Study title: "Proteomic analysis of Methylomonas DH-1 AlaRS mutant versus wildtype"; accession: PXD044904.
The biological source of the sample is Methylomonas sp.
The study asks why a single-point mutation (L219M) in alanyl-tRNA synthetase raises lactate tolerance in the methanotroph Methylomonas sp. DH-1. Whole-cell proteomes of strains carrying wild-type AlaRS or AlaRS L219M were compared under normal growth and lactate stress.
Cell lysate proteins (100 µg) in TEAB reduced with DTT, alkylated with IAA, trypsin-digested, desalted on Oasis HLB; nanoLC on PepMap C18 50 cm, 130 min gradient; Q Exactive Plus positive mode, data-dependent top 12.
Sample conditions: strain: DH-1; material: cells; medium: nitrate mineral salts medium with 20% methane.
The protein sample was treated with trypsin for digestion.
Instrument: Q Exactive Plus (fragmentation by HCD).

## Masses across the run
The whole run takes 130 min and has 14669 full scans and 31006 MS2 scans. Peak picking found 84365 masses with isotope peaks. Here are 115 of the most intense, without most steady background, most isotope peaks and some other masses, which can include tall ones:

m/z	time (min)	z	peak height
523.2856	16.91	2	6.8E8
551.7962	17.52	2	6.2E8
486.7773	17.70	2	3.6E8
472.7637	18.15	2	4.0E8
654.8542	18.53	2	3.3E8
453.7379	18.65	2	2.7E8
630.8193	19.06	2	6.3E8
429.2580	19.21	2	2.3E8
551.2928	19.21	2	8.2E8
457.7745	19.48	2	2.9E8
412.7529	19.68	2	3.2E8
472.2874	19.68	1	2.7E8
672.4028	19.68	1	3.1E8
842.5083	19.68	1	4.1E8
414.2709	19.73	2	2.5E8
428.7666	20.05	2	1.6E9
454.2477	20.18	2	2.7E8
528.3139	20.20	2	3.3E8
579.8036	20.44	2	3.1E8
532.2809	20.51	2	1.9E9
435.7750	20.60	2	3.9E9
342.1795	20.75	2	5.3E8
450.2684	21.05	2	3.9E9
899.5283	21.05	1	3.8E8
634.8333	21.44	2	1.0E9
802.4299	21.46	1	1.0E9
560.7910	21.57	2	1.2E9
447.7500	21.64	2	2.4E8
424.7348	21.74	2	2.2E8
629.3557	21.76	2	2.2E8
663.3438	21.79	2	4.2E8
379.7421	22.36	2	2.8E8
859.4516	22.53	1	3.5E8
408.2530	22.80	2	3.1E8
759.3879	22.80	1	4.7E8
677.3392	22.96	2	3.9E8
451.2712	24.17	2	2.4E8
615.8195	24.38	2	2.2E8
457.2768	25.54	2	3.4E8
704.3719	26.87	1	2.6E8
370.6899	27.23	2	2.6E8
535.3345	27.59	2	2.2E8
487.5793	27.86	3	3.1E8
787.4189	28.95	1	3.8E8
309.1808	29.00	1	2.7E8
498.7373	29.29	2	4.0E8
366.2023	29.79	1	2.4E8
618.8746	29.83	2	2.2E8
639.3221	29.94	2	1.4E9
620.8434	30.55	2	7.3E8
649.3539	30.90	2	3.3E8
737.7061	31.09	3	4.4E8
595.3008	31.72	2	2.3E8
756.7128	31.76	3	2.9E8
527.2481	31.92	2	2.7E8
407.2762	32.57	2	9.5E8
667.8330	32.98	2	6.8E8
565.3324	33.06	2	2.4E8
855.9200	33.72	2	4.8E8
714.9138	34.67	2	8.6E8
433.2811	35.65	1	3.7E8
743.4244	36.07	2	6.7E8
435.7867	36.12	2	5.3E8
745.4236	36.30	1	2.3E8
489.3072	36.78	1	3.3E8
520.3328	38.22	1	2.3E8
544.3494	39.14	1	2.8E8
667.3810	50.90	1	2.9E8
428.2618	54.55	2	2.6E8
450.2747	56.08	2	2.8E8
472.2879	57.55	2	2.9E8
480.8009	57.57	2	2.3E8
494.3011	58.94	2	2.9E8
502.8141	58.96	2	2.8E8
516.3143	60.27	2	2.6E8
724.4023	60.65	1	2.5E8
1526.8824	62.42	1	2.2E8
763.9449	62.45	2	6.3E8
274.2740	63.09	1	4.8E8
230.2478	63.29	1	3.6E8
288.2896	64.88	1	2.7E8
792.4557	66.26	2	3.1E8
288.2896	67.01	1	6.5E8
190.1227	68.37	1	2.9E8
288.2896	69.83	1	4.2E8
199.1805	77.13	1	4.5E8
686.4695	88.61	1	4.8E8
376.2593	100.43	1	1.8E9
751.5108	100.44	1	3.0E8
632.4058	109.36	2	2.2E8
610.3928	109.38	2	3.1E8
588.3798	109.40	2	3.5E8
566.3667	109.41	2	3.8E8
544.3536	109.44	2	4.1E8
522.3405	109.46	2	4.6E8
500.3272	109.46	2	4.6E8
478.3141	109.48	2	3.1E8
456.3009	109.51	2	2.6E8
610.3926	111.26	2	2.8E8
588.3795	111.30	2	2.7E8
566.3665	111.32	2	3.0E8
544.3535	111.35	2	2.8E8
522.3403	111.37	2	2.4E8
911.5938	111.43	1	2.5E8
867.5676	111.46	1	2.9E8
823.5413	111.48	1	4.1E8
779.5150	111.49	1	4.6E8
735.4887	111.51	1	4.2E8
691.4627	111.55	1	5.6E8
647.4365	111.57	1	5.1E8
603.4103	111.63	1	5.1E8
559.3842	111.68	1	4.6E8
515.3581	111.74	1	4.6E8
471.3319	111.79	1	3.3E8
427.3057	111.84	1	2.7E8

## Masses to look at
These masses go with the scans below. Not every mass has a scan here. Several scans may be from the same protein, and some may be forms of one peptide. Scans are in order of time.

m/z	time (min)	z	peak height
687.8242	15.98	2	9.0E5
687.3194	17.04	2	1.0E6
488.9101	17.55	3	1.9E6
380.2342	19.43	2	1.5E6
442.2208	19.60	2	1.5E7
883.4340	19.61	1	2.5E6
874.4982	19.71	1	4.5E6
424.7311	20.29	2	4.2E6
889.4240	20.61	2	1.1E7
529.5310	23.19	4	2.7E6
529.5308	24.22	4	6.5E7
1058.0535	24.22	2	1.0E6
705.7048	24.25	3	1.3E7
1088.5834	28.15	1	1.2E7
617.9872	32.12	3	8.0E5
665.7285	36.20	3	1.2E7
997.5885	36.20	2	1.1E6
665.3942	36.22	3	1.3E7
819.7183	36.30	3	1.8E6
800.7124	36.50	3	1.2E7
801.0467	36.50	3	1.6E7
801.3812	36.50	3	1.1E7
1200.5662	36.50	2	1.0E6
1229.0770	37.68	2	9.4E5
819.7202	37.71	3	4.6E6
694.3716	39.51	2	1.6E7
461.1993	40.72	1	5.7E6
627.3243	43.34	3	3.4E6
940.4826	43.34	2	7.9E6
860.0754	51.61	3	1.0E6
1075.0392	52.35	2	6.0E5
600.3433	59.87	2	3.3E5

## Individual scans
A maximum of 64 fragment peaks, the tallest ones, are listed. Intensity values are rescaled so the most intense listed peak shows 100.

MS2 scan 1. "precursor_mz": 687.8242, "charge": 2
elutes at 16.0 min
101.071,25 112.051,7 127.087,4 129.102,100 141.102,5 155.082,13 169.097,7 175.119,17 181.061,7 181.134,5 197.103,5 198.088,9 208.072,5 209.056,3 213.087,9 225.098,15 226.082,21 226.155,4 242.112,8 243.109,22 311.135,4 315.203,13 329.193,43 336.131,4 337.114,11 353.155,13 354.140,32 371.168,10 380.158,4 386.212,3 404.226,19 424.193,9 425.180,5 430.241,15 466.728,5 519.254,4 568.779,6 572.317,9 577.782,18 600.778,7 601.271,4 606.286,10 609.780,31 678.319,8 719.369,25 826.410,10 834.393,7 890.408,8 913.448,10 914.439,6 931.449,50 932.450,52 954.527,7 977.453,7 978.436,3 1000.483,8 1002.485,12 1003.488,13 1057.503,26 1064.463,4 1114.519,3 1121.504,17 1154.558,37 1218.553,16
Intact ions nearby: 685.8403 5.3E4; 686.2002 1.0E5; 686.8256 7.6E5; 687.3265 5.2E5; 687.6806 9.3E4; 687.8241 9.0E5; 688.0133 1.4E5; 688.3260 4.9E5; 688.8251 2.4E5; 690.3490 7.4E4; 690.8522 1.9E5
Proposed peptides: {"QNQAPDLSDQTR at M+2": "high"}
Peak assignments:
932.450 y8 M+1
931.449 y8
354.140 b3-NH3
719.369 y6
101.071 a1
243.109 b2
226.082 b2-NH3
404.226 y3
175.119 y1
225.098 b2-H2O
1003.488 y9 M+1
353.155 b3-H2O
1002.485 y9
371.168 b3
606.286 y5
424.193 b4-H2O
678.319 prec-NH3(2+)
834.393 y7
425.180 b4-NH3
519.254 y4
386.212 y3-H2O

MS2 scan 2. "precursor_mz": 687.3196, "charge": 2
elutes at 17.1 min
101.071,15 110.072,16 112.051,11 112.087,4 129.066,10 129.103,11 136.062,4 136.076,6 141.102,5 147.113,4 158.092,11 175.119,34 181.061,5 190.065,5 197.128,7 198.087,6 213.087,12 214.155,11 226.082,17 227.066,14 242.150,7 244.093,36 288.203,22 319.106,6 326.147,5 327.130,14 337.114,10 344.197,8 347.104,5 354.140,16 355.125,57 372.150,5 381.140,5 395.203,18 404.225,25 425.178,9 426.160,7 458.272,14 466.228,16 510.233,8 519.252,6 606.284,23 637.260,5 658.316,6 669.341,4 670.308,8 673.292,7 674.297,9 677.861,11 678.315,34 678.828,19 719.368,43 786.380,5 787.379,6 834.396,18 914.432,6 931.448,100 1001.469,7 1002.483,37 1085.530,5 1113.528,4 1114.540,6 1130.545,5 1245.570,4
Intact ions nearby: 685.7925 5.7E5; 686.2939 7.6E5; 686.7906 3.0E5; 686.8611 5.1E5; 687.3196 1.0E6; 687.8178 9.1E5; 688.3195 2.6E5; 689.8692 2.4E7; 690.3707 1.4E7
Proposed peptides: {"QN[Deamidated]QAPDLSDQTR": "very high"}
Peak assignments:
931.448 y8
355.125 b3-NH3
719.368 y6
1002.483 y9
244.093 b2
175.119 y1
678.315 prec-H2O(2+)
404.225 y3
606.284 y5
834.396 y7
226.082 b2-H2O
354.140 b3-H2O
466.228 y8(2+)
101.071 a1
227.066 b2-NH3
213.087 internal PD
158.092 y1-NH3
425.178 b4-H2O
426.160 b4-NH3
519.252 y4
1130.545 y10
372.150 b3
637.260 b6-H2O
112.087 imm. R-NH3
1245.570 y11

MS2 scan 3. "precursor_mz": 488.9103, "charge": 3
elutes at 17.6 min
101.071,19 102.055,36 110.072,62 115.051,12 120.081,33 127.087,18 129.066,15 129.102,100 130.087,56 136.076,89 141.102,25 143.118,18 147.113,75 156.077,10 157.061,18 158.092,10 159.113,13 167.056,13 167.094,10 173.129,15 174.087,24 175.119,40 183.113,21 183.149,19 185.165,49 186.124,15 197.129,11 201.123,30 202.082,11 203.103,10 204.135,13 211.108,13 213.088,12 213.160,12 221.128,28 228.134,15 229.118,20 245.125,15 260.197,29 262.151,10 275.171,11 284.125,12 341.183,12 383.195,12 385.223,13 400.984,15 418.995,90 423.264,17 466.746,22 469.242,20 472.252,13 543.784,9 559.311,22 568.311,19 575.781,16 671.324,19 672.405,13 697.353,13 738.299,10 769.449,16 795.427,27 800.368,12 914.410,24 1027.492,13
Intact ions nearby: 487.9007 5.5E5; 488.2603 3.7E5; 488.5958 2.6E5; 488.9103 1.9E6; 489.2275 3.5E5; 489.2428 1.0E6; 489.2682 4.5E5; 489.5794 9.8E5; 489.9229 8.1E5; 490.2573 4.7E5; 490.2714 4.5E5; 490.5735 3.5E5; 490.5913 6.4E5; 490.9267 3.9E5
Proposed peptides: {"NSLM[Oxidation]AHGESVYLK": "very high"}
Peak assignments:
129.102 y1-H2O
136.076 imm. Y
147.113 y1
110.072 imm. H
130.087 y1-NH3
102.055 imm. E
260.197 y2
795.427 y7
174.087 a2
466.746 y8(2+)
469.242 b5-CH4SO
423.264 y3
575.781 y10(2+)
202.082 b2
543.784 y10-CH4SO(2+)

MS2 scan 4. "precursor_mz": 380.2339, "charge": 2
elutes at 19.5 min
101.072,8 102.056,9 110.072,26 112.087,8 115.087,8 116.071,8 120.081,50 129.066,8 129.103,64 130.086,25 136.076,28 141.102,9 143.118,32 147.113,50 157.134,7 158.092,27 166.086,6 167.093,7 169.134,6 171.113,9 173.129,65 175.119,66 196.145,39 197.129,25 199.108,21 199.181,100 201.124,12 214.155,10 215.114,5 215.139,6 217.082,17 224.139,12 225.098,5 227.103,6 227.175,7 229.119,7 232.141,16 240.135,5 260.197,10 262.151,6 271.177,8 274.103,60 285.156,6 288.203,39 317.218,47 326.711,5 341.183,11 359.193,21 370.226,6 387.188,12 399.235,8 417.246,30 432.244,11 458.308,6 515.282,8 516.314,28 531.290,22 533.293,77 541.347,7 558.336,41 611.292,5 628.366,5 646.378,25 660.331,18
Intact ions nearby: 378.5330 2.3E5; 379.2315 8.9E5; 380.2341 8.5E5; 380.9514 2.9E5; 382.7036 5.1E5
Proposed peptides: {"LITDGIK": "very high"}
Peak assignments:
199.181 a2
533.293 y5
129.103 y1-H2O
274.103 internal TDG
147.113 y1
317.218 y3
130.086 y1-NH3
646.378 y6
387.188 internal ITDG
432.244 y4
260.197 y2
515.282 y5-H2O
227.175 b2
628.366 y6-H2O

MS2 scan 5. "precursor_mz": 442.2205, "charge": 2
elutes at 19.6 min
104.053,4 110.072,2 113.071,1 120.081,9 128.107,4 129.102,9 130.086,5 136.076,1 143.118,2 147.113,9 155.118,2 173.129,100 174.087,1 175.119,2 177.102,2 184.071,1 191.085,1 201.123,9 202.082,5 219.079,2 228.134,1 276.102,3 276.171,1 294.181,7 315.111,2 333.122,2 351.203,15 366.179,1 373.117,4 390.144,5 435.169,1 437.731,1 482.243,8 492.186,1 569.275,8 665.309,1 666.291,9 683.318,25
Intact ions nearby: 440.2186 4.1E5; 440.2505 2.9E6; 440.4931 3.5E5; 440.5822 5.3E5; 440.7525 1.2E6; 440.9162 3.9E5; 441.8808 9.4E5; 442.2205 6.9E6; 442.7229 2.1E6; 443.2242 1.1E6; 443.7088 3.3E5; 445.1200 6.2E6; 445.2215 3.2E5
Proposed peptides: {"SLNSMGFK": "very high"}
Peak assignments:
173.129 a2
683.318 y6
351.203 y3
120.081 imm. F
666.291 y6-NH3
129.102 y1-H2O
147.113 y1
201.123 b2
569.275 y5
482.243 y4
294.181 y2
130.086 y1-NH3
390.144 internal NSMG
202.082 internal NS
104.053 imm. M
276.102 internal SMG
333.122 internal NSM
219.079 internal SM
315.111 internal NSM-H2O
174.087 internal NS-CO
665.309 y6-H2O
276.171 y2-H2O
184.071 internal NS-H2O
191.085 internal SM-CO
228.134 internal LN

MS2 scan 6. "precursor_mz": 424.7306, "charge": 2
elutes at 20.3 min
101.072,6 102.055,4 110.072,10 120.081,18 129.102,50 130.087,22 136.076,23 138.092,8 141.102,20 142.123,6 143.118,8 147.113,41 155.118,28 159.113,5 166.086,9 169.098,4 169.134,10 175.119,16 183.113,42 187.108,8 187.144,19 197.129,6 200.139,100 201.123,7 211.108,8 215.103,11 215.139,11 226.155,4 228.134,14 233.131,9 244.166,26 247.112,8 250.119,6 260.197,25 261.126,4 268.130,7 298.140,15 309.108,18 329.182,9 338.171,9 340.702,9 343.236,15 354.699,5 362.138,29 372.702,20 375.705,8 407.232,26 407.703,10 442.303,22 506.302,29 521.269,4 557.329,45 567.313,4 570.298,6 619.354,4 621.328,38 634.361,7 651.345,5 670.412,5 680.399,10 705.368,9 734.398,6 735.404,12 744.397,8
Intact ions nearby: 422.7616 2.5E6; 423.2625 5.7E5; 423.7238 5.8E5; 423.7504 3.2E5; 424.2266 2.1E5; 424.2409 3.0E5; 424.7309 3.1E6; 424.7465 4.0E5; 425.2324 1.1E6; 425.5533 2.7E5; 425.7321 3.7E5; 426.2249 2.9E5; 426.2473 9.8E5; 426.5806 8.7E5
Proposed peptides: {"NLDVM[Oxidation]IK": "very high"}
Peak assignments:
200.139 a2
129.102 y1-H2O
557.329 y5-CH4SO
147.113 y1
621.328 y5
362.138 internal DVM[Oxidation]
506.302 y4
407.232 y3
260.197 y2
442.303 y4-CH4SO
130.087 y1-NH3
343.236 y3-CH4SO
228.134 b2
211.108 b2-NH3
670.412 y6-CH4SO

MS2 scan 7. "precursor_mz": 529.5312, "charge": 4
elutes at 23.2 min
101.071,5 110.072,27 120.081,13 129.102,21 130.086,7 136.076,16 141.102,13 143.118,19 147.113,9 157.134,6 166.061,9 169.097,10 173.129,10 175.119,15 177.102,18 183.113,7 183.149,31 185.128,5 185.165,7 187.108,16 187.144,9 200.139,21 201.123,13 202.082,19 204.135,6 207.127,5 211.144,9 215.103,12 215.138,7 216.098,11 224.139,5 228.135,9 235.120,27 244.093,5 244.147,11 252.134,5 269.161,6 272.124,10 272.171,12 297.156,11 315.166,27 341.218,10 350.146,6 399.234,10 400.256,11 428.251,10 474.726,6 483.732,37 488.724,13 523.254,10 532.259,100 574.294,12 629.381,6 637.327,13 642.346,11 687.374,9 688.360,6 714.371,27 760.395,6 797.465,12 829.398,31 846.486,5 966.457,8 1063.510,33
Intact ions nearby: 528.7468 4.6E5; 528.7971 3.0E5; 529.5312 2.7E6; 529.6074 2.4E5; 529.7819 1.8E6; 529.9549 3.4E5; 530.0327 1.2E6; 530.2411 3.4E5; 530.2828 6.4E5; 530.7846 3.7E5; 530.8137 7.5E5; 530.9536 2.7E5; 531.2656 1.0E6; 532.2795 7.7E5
Proposed peptides: {"ISNIVDVTPIPHN[Deamidated]GC[Carbamidomethyl]RPPK": "very high"}
Peak assignments:
532.259 y9(2+)
483.732 y8(2+)
1063.510 y9
183.149 internal PI-CO
829.398 y7
235.120 internal PH
714.371 y6
110.072 imm. H
315.166 b3
129.102 y1-H2O
200.139 internal NI-CO
202.082 internal SN
187.108 internal VD-CO
637.327 y11(2+)
201.123 b2
215.103 internal VD
400.256 a4
297.156 b3-H2O
642.346 b6
173.129 a2
341.218 y3
428.251 b4
228.135 internal NI
147.113 y1
211.144 internal PI
966.457 y8
130.086 y1-NH3
183.113 b2-H2O
350.146 internal PHN[Deamidated]

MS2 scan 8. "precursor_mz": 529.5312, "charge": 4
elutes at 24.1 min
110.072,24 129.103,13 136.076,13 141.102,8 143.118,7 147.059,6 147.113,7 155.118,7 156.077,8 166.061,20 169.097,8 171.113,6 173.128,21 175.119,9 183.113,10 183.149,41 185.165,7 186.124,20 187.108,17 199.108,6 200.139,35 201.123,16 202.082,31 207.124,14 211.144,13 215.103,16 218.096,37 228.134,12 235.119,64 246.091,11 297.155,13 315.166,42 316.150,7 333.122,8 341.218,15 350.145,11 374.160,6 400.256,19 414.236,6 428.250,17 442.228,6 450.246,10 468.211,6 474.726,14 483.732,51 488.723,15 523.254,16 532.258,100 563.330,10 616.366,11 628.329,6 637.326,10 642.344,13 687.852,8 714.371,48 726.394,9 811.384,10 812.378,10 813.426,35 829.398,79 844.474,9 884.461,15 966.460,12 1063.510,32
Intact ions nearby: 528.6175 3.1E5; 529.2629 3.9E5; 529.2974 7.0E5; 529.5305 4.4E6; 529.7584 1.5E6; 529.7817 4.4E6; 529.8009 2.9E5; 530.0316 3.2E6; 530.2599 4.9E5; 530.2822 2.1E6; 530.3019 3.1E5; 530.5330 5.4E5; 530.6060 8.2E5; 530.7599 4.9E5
The same precursor as scan 7. Recurring here: that scan's y3, y6, y7, y8, y8(2+), y9, y9(2+) and y11(2+).
Proposed peptides: {"ISNIVDVTPIPHN[Deamidated]GC[Carbamidomethyl]RPPK": "very high"}
Peak assignments:
532.258 y9(2+)
829.398 y7
235.119 internal PH
483.732 y8(2+)
714.371 y6
315.166 b3
183.149 internal PI-CO
200.139 internal NI-CO
1063.510 y9
202.082 internal SN
110.072 imm. H
173.128 a2
400.256 a4
187.108 internal VD-CO
428.250 b4
215.103 internal VD
201.123 b2
341.218 y3
207.124 internal PH-CO
642.344 b6
129.103 y1-H2O
297.155 b3-H2O
211.144 internal PI
228.134 internal NI
966.460 y8
350.145 internal PHN[Deamidated]
637.326 y11(2+)
812.378 y7-NH3
183.113 b2-H2O
687.852 y12(2+)
147.113 y1
316.150 internal DVT
414.236 internal SNIV
199.108 internal TP
171.113 y3(2+)
442.228 internal NIVD
374.160 internal GC[Carbamidomethyl]R

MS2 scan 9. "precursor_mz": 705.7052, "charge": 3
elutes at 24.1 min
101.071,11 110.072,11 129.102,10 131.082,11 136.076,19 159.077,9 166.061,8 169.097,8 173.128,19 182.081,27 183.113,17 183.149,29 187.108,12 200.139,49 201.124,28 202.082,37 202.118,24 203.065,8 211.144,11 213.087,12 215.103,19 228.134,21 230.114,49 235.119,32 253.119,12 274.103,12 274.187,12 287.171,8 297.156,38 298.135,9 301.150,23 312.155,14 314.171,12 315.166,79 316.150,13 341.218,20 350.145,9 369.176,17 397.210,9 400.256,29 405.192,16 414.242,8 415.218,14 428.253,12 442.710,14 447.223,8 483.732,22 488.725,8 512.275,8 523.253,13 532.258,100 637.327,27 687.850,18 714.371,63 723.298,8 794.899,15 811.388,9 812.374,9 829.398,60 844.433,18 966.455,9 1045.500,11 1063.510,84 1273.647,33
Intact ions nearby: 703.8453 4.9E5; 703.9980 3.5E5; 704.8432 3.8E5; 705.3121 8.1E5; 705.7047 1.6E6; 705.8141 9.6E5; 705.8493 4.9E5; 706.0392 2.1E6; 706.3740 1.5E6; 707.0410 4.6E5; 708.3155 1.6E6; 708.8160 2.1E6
The same neutral mass as scan 7, at another charge. Recurring here: scan 7's y3, y6, y7, y8, y8(2+), y9, y9(2+) and y11(2+).
Proposed peptides: {"ISNIVDVTPIPHN[Deamidated]GC[Carbamidomethyl]RPPK": "very high"}
Peak assignments:
532.258 y9(2+)
1063.510 y9
315.166 b3
714.371 y6
829.398 y7
200.139 internal NI-CO
297.156 b3-H2O
202.082 internal SN
1273.647 y11
235.119 internal PH
400.256 a4
183.149 internal PI-CO
201.124 b2
637.327 y11(2+)
483.732 y8(2+)
228.134 internal NI
341.218 y3
173.128 a2
215.103 internal VD
844.433 y15(2+)
687.850 y12(2+)
183.113 b2-H2O
794.899 y14(2+)
415.218 internal VDVT
316.150 internal DVT
314.171 internal VDV
428.253 b4
187.108 internal VD-CO
211.144 internal PI
110.072 imm. H
129.102 y1-H2O
966.455 y8
350.145 internal PHN[Deamidated]
812.374 y7-NH3
287.171 a3
723.298 internal PHN[Deamidated]GC[Carbamidomethyl]R

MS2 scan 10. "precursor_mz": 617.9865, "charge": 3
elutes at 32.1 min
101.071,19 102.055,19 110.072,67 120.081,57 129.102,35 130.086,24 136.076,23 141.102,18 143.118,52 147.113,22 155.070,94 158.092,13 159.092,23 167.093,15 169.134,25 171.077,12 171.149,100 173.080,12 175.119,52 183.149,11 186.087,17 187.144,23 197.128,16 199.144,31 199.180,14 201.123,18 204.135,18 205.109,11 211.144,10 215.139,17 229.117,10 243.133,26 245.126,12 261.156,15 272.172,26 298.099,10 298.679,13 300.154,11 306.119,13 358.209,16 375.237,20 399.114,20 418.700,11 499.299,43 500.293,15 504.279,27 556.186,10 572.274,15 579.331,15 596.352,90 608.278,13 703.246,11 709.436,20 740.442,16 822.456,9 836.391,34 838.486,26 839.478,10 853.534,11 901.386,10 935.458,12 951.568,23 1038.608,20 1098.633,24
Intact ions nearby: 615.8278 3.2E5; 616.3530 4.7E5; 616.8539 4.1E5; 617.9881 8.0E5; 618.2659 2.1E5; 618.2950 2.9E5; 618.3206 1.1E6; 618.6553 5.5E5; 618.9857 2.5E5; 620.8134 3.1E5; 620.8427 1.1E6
Proposed peptides: {"VVEEC[Carbamidomethyl]HFIELPPLNR": "very high"}
Peak assignments:
171.149 a2
596.352 y5
110.072 imm. H
120.081 imm. F
175.119 y1
499.299 y4
199.144 b2
838.486 y7
1098.633 y9
951.568 y8
709.436 y6
102.055 imm. E
579.331 y5-NH3
158.092 y1-NH3
298.679 y5(2+)
901.386 b7
556.186 internal EEC[Carbamidomethyl]H

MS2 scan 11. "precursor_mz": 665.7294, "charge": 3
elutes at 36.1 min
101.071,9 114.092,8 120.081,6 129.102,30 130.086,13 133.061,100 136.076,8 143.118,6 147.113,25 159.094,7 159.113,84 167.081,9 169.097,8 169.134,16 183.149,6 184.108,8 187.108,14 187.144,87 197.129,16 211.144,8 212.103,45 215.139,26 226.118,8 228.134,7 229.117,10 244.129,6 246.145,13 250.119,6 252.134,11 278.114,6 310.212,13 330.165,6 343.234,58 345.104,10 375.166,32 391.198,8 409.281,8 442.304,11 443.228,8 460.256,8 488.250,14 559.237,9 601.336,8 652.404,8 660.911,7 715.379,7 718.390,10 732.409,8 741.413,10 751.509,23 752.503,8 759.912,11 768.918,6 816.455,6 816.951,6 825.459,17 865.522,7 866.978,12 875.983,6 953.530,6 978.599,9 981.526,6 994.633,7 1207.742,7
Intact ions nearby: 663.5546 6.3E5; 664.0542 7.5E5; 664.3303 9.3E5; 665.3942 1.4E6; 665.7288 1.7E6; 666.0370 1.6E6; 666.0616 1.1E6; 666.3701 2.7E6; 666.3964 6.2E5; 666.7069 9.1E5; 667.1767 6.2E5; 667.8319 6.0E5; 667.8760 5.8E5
Proposed peptides: {"SVPNYLLNVDKPLVVPVK at M+1": "high"}
Peak assignments:
159.113 a2
343.234 y3
375.166 internal PNY
129.102 y1-H2O
147.113 y1
751.509 y7
187.108 b2
488.250 internal PNYL
130.086 y1-NH3
310.212 internal PLV
442.304 y4
391.198 internal NYL
652.404 y12-NH3(2+)
409.281 internal PLVV
169.097 b2-H2O
136.076 imm. Y
601.336 internal PNYLL
994.633 y9
1207.742 y11
660.911 y12(2+)
715.379 internal PNYLLN

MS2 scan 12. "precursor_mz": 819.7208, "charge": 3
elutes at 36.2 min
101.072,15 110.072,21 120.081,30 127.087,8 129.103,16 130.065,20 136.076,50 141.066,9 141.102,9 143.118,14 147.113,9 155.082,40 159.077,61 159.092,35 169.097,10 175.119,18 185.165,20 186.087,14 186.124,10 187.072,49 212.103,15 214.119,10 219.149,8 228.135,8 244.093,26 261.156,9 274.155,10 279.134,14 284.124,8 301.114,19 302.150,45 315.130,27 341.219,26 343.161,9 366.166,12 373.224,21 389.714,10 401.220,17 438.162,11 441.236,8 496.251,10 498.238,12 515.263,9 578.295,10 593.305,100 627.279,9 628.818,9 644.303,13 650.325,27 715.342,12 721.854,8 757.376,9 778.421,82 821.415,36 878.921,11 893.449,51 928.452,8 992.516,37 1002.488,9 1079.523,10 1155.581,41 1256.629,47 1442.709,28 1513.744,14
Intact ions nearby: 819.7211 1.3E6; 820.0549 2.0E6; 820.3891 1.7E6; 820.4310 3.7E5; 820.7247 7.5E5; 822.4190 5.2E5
Proposed peptides: {"DANPGFVNEAWTYVDK[Carbamidomethyl]PGTYR": "moderate"}
Peak assignments:
593.305 y5
778.421 y6
159.077 a2
893.449 y7
136.076 imm. Y
187.072 b2
1256.629 y10
302.150 internal PGF
1155.581 y9
155.082 internal PG
992.516 y8
159.092 imm. W
120.081 imm. F
1442.709 y11
315.130 internal NEA
244.093 internal NE
301.114 b3
175.119 y1
401.220 internal PGFV
212.103 internal NP
1513.744 y12
186.087 internal AN
644.303 internal PGFVNE
438.162 b5-NH3
878.921 y14(2+)
389.714 y6(2+)
186.124 internal VN-CO
214.119 internal VN
496.251 y4
578.295 y9(2+)
628.818 y10(2+)
757.376 y12(2+)
343.161 internal VNE
515.263 internal PGFVN
127.087 internal PG-CO
928.452 y15(2+)
721.854 y11(2+)

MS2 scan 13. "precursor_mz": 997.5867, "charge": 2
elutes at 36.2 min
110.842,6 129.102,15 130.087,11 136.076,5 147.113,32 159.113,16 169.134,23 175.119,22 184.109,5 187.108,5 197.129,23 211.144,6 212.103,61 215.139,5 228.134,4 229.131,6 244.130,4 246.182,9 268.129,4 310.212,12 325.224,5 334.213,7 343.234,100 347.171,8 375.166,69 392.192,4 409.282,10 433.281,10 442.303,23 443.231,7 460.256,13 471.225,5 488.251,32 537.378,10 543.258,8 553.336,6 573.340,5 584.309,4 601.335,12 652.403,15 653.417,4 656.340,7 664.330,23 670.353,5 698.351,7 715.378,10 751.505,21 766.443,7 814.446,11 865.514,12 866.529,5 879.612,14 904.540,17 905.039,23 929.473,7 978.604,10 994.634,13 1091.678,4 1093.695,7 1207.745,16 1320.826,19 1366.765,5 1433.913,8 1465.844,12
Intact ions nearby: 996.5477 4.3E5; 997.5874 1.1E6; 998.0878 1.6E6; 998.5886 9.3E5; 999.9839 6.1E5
Proposed peptides: {"SVPNYLLNVDKPLVVPVK": "very high"}
Peak assignments:
343.234 y3
375.166 internal PNY
147.113 y1
488.251 internal PNYL
442.303 y4
905.039 y16(2+) M+1
751.505 y7
1320.826 y12
904.540 y16(2+)
159.113 a2
1207.745 y11
652.403 y12-NH3(2+)
129.102 y1-H2O
879.612 y8
994.634 y9
601.335 internal PNYLL
310.212 internal PLV
130.087 y1-NH3
409.282 internal PLVV
715.378 internal PNYLLN
246.182 y2
1433.913 y13
543.258 b5-H2O
1093.695 y10
656.340 b6-H2O
325.224 y3-H2O
187.108 b2
136.076 imm. Y

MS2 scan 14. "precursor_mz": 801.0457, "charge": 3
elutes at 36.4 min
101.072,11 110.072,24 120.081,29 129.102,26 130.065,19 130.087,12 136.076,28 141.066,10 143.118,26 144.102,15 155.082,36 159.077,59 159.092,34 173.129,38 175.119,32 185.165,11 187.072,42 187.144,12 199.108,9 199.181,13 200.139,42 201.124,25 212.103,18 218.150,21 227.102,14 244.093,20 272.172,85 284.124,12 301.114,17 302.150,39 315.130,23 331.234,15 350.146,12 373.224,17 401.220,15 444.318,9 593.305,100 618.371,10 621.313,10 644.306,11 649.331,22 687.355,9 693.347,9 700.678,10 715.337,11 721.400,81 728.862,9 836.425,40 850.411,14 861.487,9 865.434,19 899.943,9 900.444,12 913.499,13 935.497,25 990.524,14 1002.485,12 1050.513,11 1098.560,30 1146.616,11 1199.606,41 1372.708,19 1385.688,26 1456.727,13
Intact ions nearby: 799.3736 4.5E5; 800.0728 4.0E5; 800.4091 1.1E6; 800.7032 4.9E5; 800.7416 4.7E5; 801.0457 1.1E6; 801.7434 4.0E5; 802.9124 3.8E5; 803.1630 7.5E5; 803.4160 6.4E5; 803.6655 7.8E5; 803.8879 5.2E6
Proposed peptides: {"DANPGFVNEAWTYVDKPGTYR at M+1": "very high"}
Peak assignments:
593.305 y5
721.400 y6
159.077 a2
187.072 b2
1199.606 y10
836.425 y7
302.150 internal PGF
155.082 internal PG
159.092 imm. W
175.119 y1
1098.560 y9
120.081 imm. F
136.076 imm. Y
1385.688 y11
935.497 y8
315.130 internal NEA
244.093 internal NE
212.103 internal NP
301.114 b3
401.220 internal PGFV
850.411 y14(2+)
1456.727 y12
900.444 y15(2+) M+1
1050.513 y18(2+)
644.306 internal PGFVNE
700.678 y18(3+)
899.943 y15(2+)
693.347 y11(2+)
728.862 y12(2+)

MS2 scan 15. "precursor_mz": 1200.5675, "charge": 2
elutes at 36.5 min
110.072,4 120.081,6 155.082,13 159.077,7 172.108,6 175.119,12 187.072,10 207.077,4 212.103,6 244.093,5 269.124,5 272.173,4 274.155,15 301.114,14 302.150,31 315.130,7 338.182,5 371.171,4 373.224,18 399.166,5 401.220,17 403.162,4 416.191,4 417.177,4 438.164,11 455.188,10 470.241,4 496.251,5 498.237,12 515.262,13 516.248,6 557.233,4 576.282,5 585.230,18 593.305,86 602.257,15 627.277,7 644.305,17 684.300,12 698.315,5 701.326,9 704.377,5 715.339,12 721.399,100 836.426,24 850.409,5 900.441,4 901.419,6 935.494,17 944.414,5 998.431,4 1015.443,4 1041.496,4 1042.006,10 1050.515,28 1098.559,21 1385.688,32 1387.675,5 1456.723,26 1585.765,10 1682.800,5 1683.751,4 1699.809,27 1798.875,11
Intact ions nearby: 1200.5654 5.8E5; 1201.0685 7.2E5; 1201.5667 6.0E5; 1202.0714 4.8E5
Proposed peptides: {"DANPGFVNEAWTYVDKPGTYR": "very high"}
Peak assignments:
721.399 y6
593.305 y5
1385.688 y11
302.150 internal PGF
1050.515 y18(2+)
1699.809 y14
1456.723 y12
836.426 y7
1098.559 y9
585.230 b6-NH3
935.494 y8
401.220 internal PGFV
644.305 internal PGFVNE
602.257 b6
301.114 b3
155.082 internal PG
515.262 internal PGFVN
684.300 b7-NH3
175.119 y1
1798.875 y15
438.164 b5-NH3
187.072 b2
455.188 b5
1585.765 y13
1042.006 y18-NH3(2+)
701.326 b7
315.130 internal NEA
159.077 a2
120.081 imm. F
212.103 internal NP
244.093 internal NE
338.182 y2
496.251 y4
576.282 y5-NH3
269.124 internal NPG
944.414 b9
704.377 y6-NH3
850.409 y14(2+)
998.431 b10-NH3
416.191 internal NPGF
1015.443 b10

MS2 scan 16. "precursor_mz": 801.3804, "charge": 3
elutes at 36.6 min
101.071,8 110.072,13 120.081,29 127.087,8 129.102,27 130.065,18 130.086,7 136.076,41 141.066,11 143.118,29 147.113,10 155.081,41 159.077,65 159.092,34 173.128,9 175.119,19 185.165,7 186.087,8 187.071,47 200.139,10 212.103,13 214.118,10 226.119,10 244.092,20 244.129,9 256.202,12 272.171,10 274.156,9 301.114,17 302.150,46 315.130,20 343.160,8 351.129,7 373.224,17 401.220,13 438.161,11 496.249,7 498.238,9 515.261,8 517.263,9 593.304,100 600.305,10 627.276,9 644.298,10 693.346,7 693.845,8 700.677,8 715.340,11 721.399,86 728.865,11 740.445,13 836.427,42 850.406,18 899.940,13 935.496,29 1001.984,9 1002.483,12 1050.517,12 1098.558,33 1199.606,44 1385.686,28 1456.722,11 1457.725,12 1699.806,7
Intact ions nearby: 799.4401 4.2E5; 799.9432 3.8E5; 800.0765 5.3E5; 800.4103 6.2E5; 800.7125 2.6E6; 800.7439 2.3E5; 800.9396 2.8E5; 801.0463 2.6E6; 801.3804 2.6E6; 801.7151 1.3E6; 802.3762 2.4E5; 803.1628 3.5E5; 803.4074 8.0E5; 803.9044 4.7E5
Proposed peptides: {"DANPGFVNEAWTYVDKPGTYR at M+2": "very high"}
Peak assignments:
593.304 y5
721.399 y6
159.077 a2
187.071 b2
302.150 internal PGF
1199.606 y10
836.427 y7
155.081 internal PG
136.076 imm. Y
159.092 imm. W
1098.558 y9
935.496 y8
120.081 imm. F
1385.686 y11
244.092 internal NE
315.130 internal NEA
175.119 y1
850.406 y14(2+)
301.114 b3
899.940 y15(2+)
401.220 internal PGFV
212.103 internal NP
1050.517 y18(2+)
1002.483 y17(2+) M+1
1457.725 y12 M+1
1456.722 y12
728.865 y12(2+)
438.161 b5-NH3
600.305 y10(2+)
214.118 internal VN
244.129 internal DK
1001.984 y17(2+)
127.087 internal PG-CO
700.677 y18(3+)
693.845 y11(2+) M+1
343.160 internal VNE
515.261 internal PGFVN
186.087 internal AN
693.346 y11(2+)
1699.806 y14
496.249 y4

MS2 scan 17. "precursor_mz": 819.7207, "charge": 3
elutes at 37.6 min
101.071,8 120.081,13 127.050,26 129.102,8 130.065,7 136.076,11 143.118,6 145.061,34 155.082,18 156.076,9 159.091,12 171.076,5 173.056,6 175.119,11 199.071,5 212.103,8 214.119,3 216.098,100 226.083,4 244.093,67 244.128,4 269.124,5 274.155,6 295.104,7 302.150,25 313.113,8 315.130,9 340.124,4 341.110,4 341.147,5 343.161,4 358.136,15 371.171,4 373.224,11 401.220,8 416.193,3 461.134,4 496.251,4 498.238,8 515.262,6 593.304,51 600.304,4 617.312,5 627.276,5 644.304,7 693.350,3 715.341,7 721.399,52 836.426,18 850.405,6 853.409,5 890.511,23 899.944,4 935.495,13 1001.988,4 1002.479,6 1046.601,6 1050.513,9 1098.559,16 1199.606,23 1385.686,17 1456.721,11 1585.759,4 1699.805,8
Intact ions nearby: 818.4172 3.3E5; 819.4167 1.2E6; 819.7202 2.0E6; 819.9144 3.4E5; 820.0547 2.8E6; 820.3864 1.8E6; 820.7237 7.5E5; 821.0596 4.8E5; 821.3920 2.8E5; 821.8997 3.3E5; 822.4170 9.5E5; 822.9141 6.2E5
Against scan 15, the neutral mass is about 57.02 Da heavier. Shared peaks include scan 15's y8, y9, y11, y12, y13, y14, y14(2+) and y18(2+). Moved by the same mass: that scan's b2 to 244.093, b3 to 358.136.
Proposed peptides: {"[Carbamidomethyl]-DANPGFVNEAWTYVDKPGTYR": "high", "D[Carbamidomethyl]ANPGFVNEAWTYVDKPGTYR": "very low"}
Peak assignments, assuming the first:
216.098 a2
244.093 b2
721.399 y6
593.304 y5
145.061 a1
302.150 internal PGF
1199.606 y10
155.082 internal PG
836.426 y7
1385.686 y11
1098.559 y9
358.136 b3
935.495 y8
120.081 imm. F
159.091 imm. W
1456.721 y12
136.076 imm. Y
175.119 y1
1050.513 y18(2+)
315.130 internal NEA
401.220 internal PGFV
212.103 internal NP
1699.805 y14
644.304 internal PGFVNE
173.056 b1
515.262 internal PGFVN
850.405 y14(2+)
269.124 internal NPG
226.083 b2-H2O
600.304 y10(2+)
244.128 internal DK
1001.988 y17(2+)
343.161 internal VNE
496.251 y4
1585.759 y13
899.944 y15(2+)
341.110 b3-NH3
340.124 b3-H2O
416.193 internal NPGF
693.350 y11(2+)
214.119 internal VN

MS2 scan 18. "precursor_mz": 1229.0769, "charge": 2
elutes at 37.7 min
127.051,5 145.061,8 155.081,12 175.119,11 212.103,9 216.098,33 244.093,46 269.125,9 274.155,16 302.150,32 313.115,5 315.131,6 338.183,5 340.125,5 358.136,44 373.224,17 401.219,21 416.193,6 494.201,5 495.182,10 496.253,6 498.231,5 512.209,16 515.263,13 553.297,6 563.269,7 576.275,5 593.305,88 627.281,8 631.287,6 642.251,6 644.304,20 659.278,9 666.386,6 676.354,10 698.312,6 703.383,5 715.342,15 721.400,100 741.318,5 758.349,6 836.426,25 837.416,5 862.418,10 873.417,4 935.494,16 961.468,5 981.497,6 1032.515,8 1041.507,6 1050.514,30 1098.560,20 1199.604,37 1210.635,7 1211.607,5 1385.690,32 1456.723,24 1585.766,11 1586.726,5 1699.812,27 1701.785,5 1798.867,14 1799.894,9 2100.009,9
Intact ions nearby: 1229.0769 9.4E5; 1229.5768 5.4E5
Same neutral mass as scan 17, in a different charge state and at about the same time. Shared peaks include that scan's y8, y9, y10, y11, y12, y13, y14 and y18(2+).
Proposed peptides: {"[Carbamidomethyl]-DANPGFVNEAWTYVDKPGTYR": "low", "D[Carbamidomethyl]ANPGFVNEAWTYVDKPGTYR": "very low"}
Peak assignments, assuming the first:
721.400 y6
593.305 y5
244.093 b2
358.136 b3
1199.604 y10
216.098 a2
1385.690 y11
302.150 internal PGF
1050.514 y18(2+)
1699.812 y14
836.426 y7
1456.723 y12
401.219 internal PGFV
1098.560 y9
644.304 internal PGFVNE
935.494 y8
512.209 b5
1798.867 y15
515.263 internal PGFVN
155.081 internal PG
1585.766 y13
175.119 y1
495.182 b5-NH3
212.103 internal NP
659.278 b6
2100.009 y18
269.125 internal NPG
145.061 a1
642.251 b6-NH3
1041.507 y18-H2O(2+)
758.349 b7
496.253 y4
315.131 internal NEA
416.193 internal NPGF
631.287 a6
741.318 b7-NH3
576.275 y5-NH3
338.183 y2
703.383 y6-H2O
494.201 b5-H2O
340.125 b3-H2O

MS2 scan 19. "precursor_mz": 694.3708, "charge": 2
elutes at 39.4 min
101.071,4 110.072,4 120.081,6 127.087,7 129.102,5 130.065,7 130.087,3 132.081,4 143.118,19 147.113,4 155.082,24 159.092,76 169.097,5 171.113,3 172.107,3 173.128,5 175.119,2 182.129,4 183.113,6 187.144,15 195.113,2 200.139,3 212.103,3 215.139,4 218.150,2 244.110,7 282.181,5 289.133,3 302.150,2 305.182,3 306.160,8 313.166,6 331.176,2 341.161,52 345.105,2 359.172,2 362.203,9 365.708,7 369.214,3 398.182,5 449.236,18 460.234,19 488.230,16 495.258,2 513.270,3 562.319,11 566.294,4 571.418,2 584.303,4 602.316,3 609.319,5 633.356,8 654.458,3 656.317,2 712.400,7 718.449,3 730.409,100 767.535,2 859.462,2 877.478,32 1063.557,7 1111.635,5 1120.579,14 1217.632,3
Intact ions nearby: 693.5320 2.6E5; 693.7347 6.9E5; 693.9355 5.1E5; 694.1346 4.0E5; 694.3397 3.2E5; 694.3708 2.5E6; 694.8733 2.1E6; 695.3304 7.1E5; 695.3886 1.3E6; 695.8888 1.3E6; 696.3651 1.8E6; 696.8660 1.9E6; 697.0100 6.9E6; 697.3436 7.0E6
Proposed peptides: {"GIPGWFPALSGSAK": "very high"}
Peak assignments:
730.409 y8
159.092 imm. W
341.161 internal PGW
877.478 y9
155.082 internal PG
143.118 a2
449.236 y5
488.230 internal PGWF
1120.579 y11
562.319 y6
362.203 y4
633.356 y7
244.110 internal GW
712.400 y8-H2O
1063.557 y10
127.087 internal PG-CO
365.708 y8(2+)
120.081 imm. F
169.097 internal PA
129.102 y1-H2O
282.181 internal PAL
609.319 y12(2+)
147.113 y1
1217.632 y12
513.270 internal PALSGS
130.087 y1-NH3
200.139 y2-H2O
369.214 internal PALS
305.182 y3
171.113 b2
859.462 y9-H2O
218.150 y2
656.317 internal PGWFPA

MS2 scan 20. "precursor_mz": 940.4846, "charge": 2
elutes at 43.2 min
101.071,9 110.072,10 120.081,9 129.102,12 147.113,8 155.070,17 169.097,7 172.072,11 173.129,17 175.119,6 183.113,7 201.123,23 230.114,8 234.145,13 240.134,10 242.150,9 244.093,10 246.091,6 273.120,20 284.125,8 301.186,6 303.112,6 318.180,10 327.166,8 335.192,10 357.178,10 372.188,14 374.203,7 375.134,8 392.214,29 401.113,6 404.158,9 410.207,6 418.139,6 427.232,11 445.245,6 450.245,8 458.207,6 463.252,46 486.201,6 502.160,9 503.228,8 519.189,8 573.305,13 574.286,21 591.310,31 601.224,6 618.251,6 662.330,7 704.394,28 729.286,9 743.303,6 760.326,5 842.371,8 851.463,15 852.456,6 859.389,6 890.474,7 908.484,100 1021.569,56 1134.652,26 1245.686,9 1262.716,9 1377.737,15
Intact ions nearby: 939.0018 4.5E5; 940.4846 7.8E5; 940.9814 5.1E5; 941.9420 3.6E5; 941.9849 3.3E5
Proposed peptides: {"VTGNMDQLIGFIQAGTSK": "very high"}
Peak assignments:
908.484 y9
1021.569 y10
463.252 y5
591.310 y6
392.214 y4
704.394 y7
1134.652 y11
201.123 b2
574.286 y6-NH3
273.120 internal TGN
173.129 a2
851.463 y8
1377.737 y13
372.188 b4
234.145 y2
573.305 y6-H2O
129.102 y1-H2O
172.072 internal GN
335.192 y3
244.093 internal DQ
357.178 internal DQL
240.134 b3-H2O
318.180 internal IGF
242.150 internal QL
1245.686 y12-NH3
120.081 imm. F
101.071 imm. Q
1262.716 y12
729.286 b7-NH3
404.158 internal TGNM
230.114 internal AGT
503.228 b5
842.371 b8-NH3
147.113 y1
375.134 internal MDQ
183.113 b2-H2O
374.203 y4-H2O
890.474 y9-H2O
618.251 b6
486.201 b5-NH3
418.139 internal GNMD
303.112 internal GNM
601.224 b6-NH3
445.245 y5-H2O
246.091 internal NM

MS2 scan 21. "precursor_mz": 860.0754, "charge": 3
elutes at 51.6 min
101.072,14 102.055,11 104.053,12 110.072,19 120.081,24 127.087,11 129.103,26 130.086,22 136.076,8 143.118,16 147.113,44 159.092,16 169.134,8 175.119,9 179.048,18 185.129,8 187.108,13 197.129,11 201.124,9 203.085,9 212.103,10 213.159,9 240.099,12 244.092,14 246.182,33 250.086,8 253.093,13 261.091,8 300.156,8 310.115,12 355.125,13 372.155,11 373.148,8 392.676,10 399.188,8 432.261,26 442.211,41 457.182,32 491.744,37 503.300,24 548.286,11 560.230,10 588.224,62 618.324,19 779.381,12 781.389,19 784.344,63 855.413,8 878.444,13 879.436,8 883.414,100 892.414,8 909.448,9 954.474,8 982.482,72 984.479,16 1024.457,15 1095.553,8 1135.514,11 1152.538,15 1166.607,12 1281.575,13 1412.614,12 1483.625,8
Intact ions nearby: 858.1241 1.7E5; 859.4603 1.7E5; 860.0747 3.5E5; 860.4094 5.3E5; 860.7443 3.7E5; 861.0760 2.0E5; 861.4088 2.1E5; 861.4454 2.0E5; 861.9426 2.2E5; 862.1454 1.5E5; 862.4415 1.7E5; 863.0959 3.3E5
Proposed peptides: {"DHGFMPVVVIAMEQDQYDAWVK": "very high"}
Peak assignments:
883.414 b8
982.482 b9
784.344 b7
588.224 b5
147.113 y1
442.211 b8(2+)
491.744 b9(2+)
246.182 y2
457.182 b4
129.103 y1-H2O
432.261 y3
120.081 imm. F
503.300 y4
130.086 y1-NH3
618.324 y5
110.072 imm. H
781.389 y6
159.092 imm. W
1152.538 y9
101.072 imm. Q
244.092 internal QD
253.093 b2
1281.575 y10
104.053 imm. M
1166.607 b11
310.115 b3
1412.614 y11
548.286 b10(2+)
102.055 imm. E
197.129 internal PV
1135.514 y9-NH3
372.155 internal QDQ
560.230 a5
392.676 b7(2+)
213.159 internal VI
203.085 internal AM
909.448 y7
261.091 internal ME
373.148 internal DAW
892.414 y7-NH3
136.076 imm. Y
185.129 internal IA
169.134 internal PV-CO
855.413 a8

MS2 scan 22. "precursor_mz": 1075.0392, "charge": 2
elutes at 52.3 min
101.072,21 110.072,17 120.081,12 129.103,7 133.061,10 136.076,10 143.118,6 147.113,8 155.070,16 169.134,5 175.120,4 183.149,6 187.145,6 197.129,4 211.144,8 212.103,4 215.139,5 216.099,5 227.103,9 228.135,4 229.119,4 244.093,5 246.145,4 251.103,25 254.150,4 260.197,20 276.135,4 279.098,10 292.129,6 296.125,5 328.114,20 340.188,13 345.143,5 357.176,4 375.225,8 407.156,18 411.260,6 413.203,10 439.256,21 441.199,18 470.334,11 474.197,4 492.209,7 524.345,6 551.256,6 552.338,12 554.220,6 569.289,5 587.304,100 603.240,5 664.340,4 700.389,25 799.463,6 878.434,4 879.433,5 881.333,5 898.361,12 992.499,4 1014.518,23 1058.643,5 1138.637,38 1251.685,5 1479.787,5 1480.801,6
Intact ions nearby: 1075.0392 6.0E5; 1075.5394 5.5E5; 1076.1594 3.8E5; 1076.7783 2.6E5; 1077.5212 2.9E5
Proposed peptides: {"DYQFTNEIPELVIPDDLK": "very high"}
Peak assignments:
587.304 y5
1138.637 y10
700.389 y6
251.103 a2
101.072 imm. Q
439.256 internal PELV
260.197 y2
328.114 internal PDD
407.156 b3
441.199 internal IPDD
340.188 internal EIP
898.361 b7
120.081 imm. F
552.338 internal PELVI
279.098 b2
136.076 imm. Y
227.103 internal PE
211.144 internal IP
375.225 y3
147.113 y1
129.103 y1-H2O
492.209 internal FTNE
292.129 internal YQ
554.220 b4
799.463 y7
183.149 internal IP-CO
244.093 internal NE
216.099 internal TN
881.333 b7-NH3
345.143 internal TNE
569.289 y5-H2O
276.135 internal QF
229.119 internal DL
357.176 internal NEI

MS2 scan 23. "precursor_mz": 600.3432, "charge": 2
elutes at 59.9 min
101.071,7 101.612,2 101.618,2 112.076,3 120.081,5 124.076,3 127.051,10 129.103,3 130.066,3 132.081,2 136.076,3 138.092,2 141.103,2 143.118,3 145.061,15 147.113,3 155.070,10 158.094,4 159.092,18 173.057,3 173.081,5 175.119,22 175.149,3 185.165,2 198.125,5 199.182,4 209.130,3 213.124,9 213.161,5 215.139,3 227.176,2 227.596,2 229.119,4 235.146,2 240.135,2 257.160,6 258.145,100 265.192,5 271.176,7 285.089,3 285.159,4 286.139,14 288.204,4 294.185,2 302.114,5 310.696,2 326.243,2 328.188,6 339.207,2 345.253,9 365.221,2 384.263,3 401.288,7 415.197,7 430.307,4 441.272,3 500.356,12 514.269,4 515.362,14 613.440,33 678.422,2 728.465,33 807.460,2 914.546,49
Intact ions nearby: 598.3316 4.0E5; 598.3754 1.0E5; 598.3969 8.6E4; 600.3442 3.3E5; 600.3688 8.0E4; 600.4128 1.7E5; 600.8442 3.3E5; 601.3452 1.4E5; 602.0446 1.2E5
Proposed peptides: {"[Carbamidomethyl]-DLWDIVLLR": "high", "D[Carbamidomethyl]LWDIVLLR": "very low"}
Peak assignments, assuming the first:
258.145 a2
914.546 y7
728.465 y6
613.440 y5
175.119 y1
159.092 imm. W
145.061 a1
286.139 b2
500.356 y4
415.197 internal LWD
271.176 y2-NH3
401.288 y3
328.188 internal DIV
302.114 internal WD
213.161 internal IV
514.269 internal WDIV
199.182 internal LL-CO
158.094 y1-NH3
229.119 internal DI
288.204 y2
173.057 b1
384.263 y3-NH3
441.272 internal DIVL
326.243 internal IVL
227.176 internal LL
185.165 internal IV-CO

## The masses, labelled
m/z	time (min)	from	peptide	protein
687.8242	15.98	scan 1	QNQAPDLSDQTR at M+2	Cytochrome c oxidase subunit 2 (A0AA91DC55)
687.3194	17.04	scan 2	QN[Deamidated]QAPDLSDQTR	Cytochrome c oxidase subunit 2 (A0AA91DC55)
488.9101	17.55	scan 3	NSLM[Oxidation]AHGESVYLK	Cytochrome c oxidase subunit 2 (A0AA91DC55)
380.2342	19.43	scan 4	LITDGIK	Outer membrane protein assembly factor BamC (A0AA91I5J0)
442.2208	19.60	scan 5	SLNSMGFK	rpsK
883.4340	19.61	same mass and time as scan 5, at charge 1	SLNSMGFK	rpsK
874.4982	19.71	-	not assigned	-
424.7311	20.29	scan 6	NLDVM[Oxidation]IK	rpsK
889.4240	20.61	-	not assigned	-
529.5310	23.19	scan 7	ISNIVDVTPIPHN[Deamidated]GC[Carbamidomethyl]RPPK	rpsK
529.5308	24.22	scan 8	ISNIVDVTPIPHN[Deamidated]GC[Carbamidomethyl]RPPK	rpsK
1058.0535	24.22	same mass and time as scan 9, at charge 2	ISNIVDVTPIPHN[Deamidated]GC[Carbamidomethyl]RPPK	rpsK
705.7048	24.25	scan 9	ISNIVDVTPIPHN[Deamidated]GC[Carbamidomethyl]RPPK	rpsK
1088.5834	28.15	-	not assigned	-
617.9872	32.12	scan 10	VVEEC[Carbamidomethyl]HFIELPPLNR	Uncharacterized protein (A0A291IE87)
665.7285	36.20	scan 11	SVPNYLLNVDKPLVVPVK at M+1	Cytochrome c oxidase subunit 2 (A0AA91DC55)
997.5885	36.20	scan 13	SVPNYLLNVDKPLVVPVK	Cytochrome c oxidase subunit 2 (A0AA91DC55)
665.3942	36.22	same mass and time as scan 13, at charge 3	SVPNYLLNVDKPLVVPVK	Cytochrome c oxidase subunit 2 (A0AA91DC55)
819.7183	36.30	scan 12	DANPGFVNEAWTYVDK[Carbamidomethyl]PGTYR (uncertain)	Cytochrome c oxidase subunit 2 (A0AA91DC55), if the peptide is right
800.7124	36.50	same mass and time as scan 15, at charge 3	DANPGFVNEAWTYVDKPGTYR	Cytochrome c oxidase subunit 2 (A0AA91DC55)
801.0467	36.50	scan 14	DANPGFVNEAWTYVDKPGTYR at M+1	Cytochrome c oxidase subunit 2 (A0AA91DC55)
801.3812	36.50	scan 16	DANPGFVNEAWTYVDKPGTYR at M+2	Cytochrome c oxidase subunit 2 (A0AA91DC55)
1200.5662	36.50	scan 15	DANPGFVNEAWTYVDKPGTYR	Cytochrome c oxidase subunit 2 (A0AA91DC55)
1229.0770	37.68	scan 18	[Carbamidomethyl]-DANPGFVNEAWTYVDKPGTYR (uncertain)	Cytochrome c oxidase subunit 2 (A0AA91DC55), if the peptide is right
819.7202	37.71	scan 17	[Carbamidomethyl]-DANPGFVNEAWTYVDKPGTYR (site uncertain)	Cytochrome c oxidase subunit 2 (A0AA91DC55)
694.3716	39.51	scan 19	GIPGWFPALSGSAK	Cytochrome c oxidase subunit 2 (A0AA91DC55)
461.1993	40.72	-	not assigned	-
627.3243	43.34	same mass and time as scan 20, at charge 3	VTGNMDQLIGFIQAGTSK	Cytochrome c oxidase subunit 2 (A0AA91DC55)
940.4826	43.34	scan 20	VTGNMDQLIGFIQAGTSK	Cytochrome c oxidase subunit 2 (A0AA91DC55)
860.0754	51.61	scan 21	DHGFMPVVVIAMEQDQYDAWVK	Cytochrome c oxidase subunit 2 (A0AA91DC55)
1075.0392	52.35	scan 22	DYQFTNEIPELVIPDDLK	Outer membrane protein assembly factor BamC (A0AA91I5J0)
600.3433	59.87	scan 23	[Carbamidomethyl]-DLWDIVLLR (site uncertain)	Uncharacterized protein (A0A291IE87)

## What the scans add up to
- Scans 1, 2, 3, 11, 13, 14, 15, 16, 17, 19, 20 and 21: 7 peptides of Cytochrome c oxidase subunit 2 (A1356_12555, A0AA91DC55, Methylomonas koyamae). These scans cover residues 163-180, 206-226, 236-257, 263-287 and 299-330 of its 376 residues. Scans 12 and 18 may belong here too.
- Scans 4 and 22: 2 peptides of Outer membrane protein assembly factor BamC (A1356_00560, A0AA91I5J0, Methylomonas koyamae). These scans cover residues 35-52 and 224-230 of its 244 residues.
- Scans 5, 6, 7, 8 and 9: 3 peptides of Small ribosomal subunit protein uS11 (rpsK, A0A177MTP8, Methylomonas methanica). These scans cover residues 80-86 and 98-124 of its 128 residues.
- Scans 10 and 23: 2 peptides of Uncharacterized protein (A1356_09940, A0A291IE87, Methylomonas koyamae). These scans cover residues 70-78 and 166-180 of its 525 residues.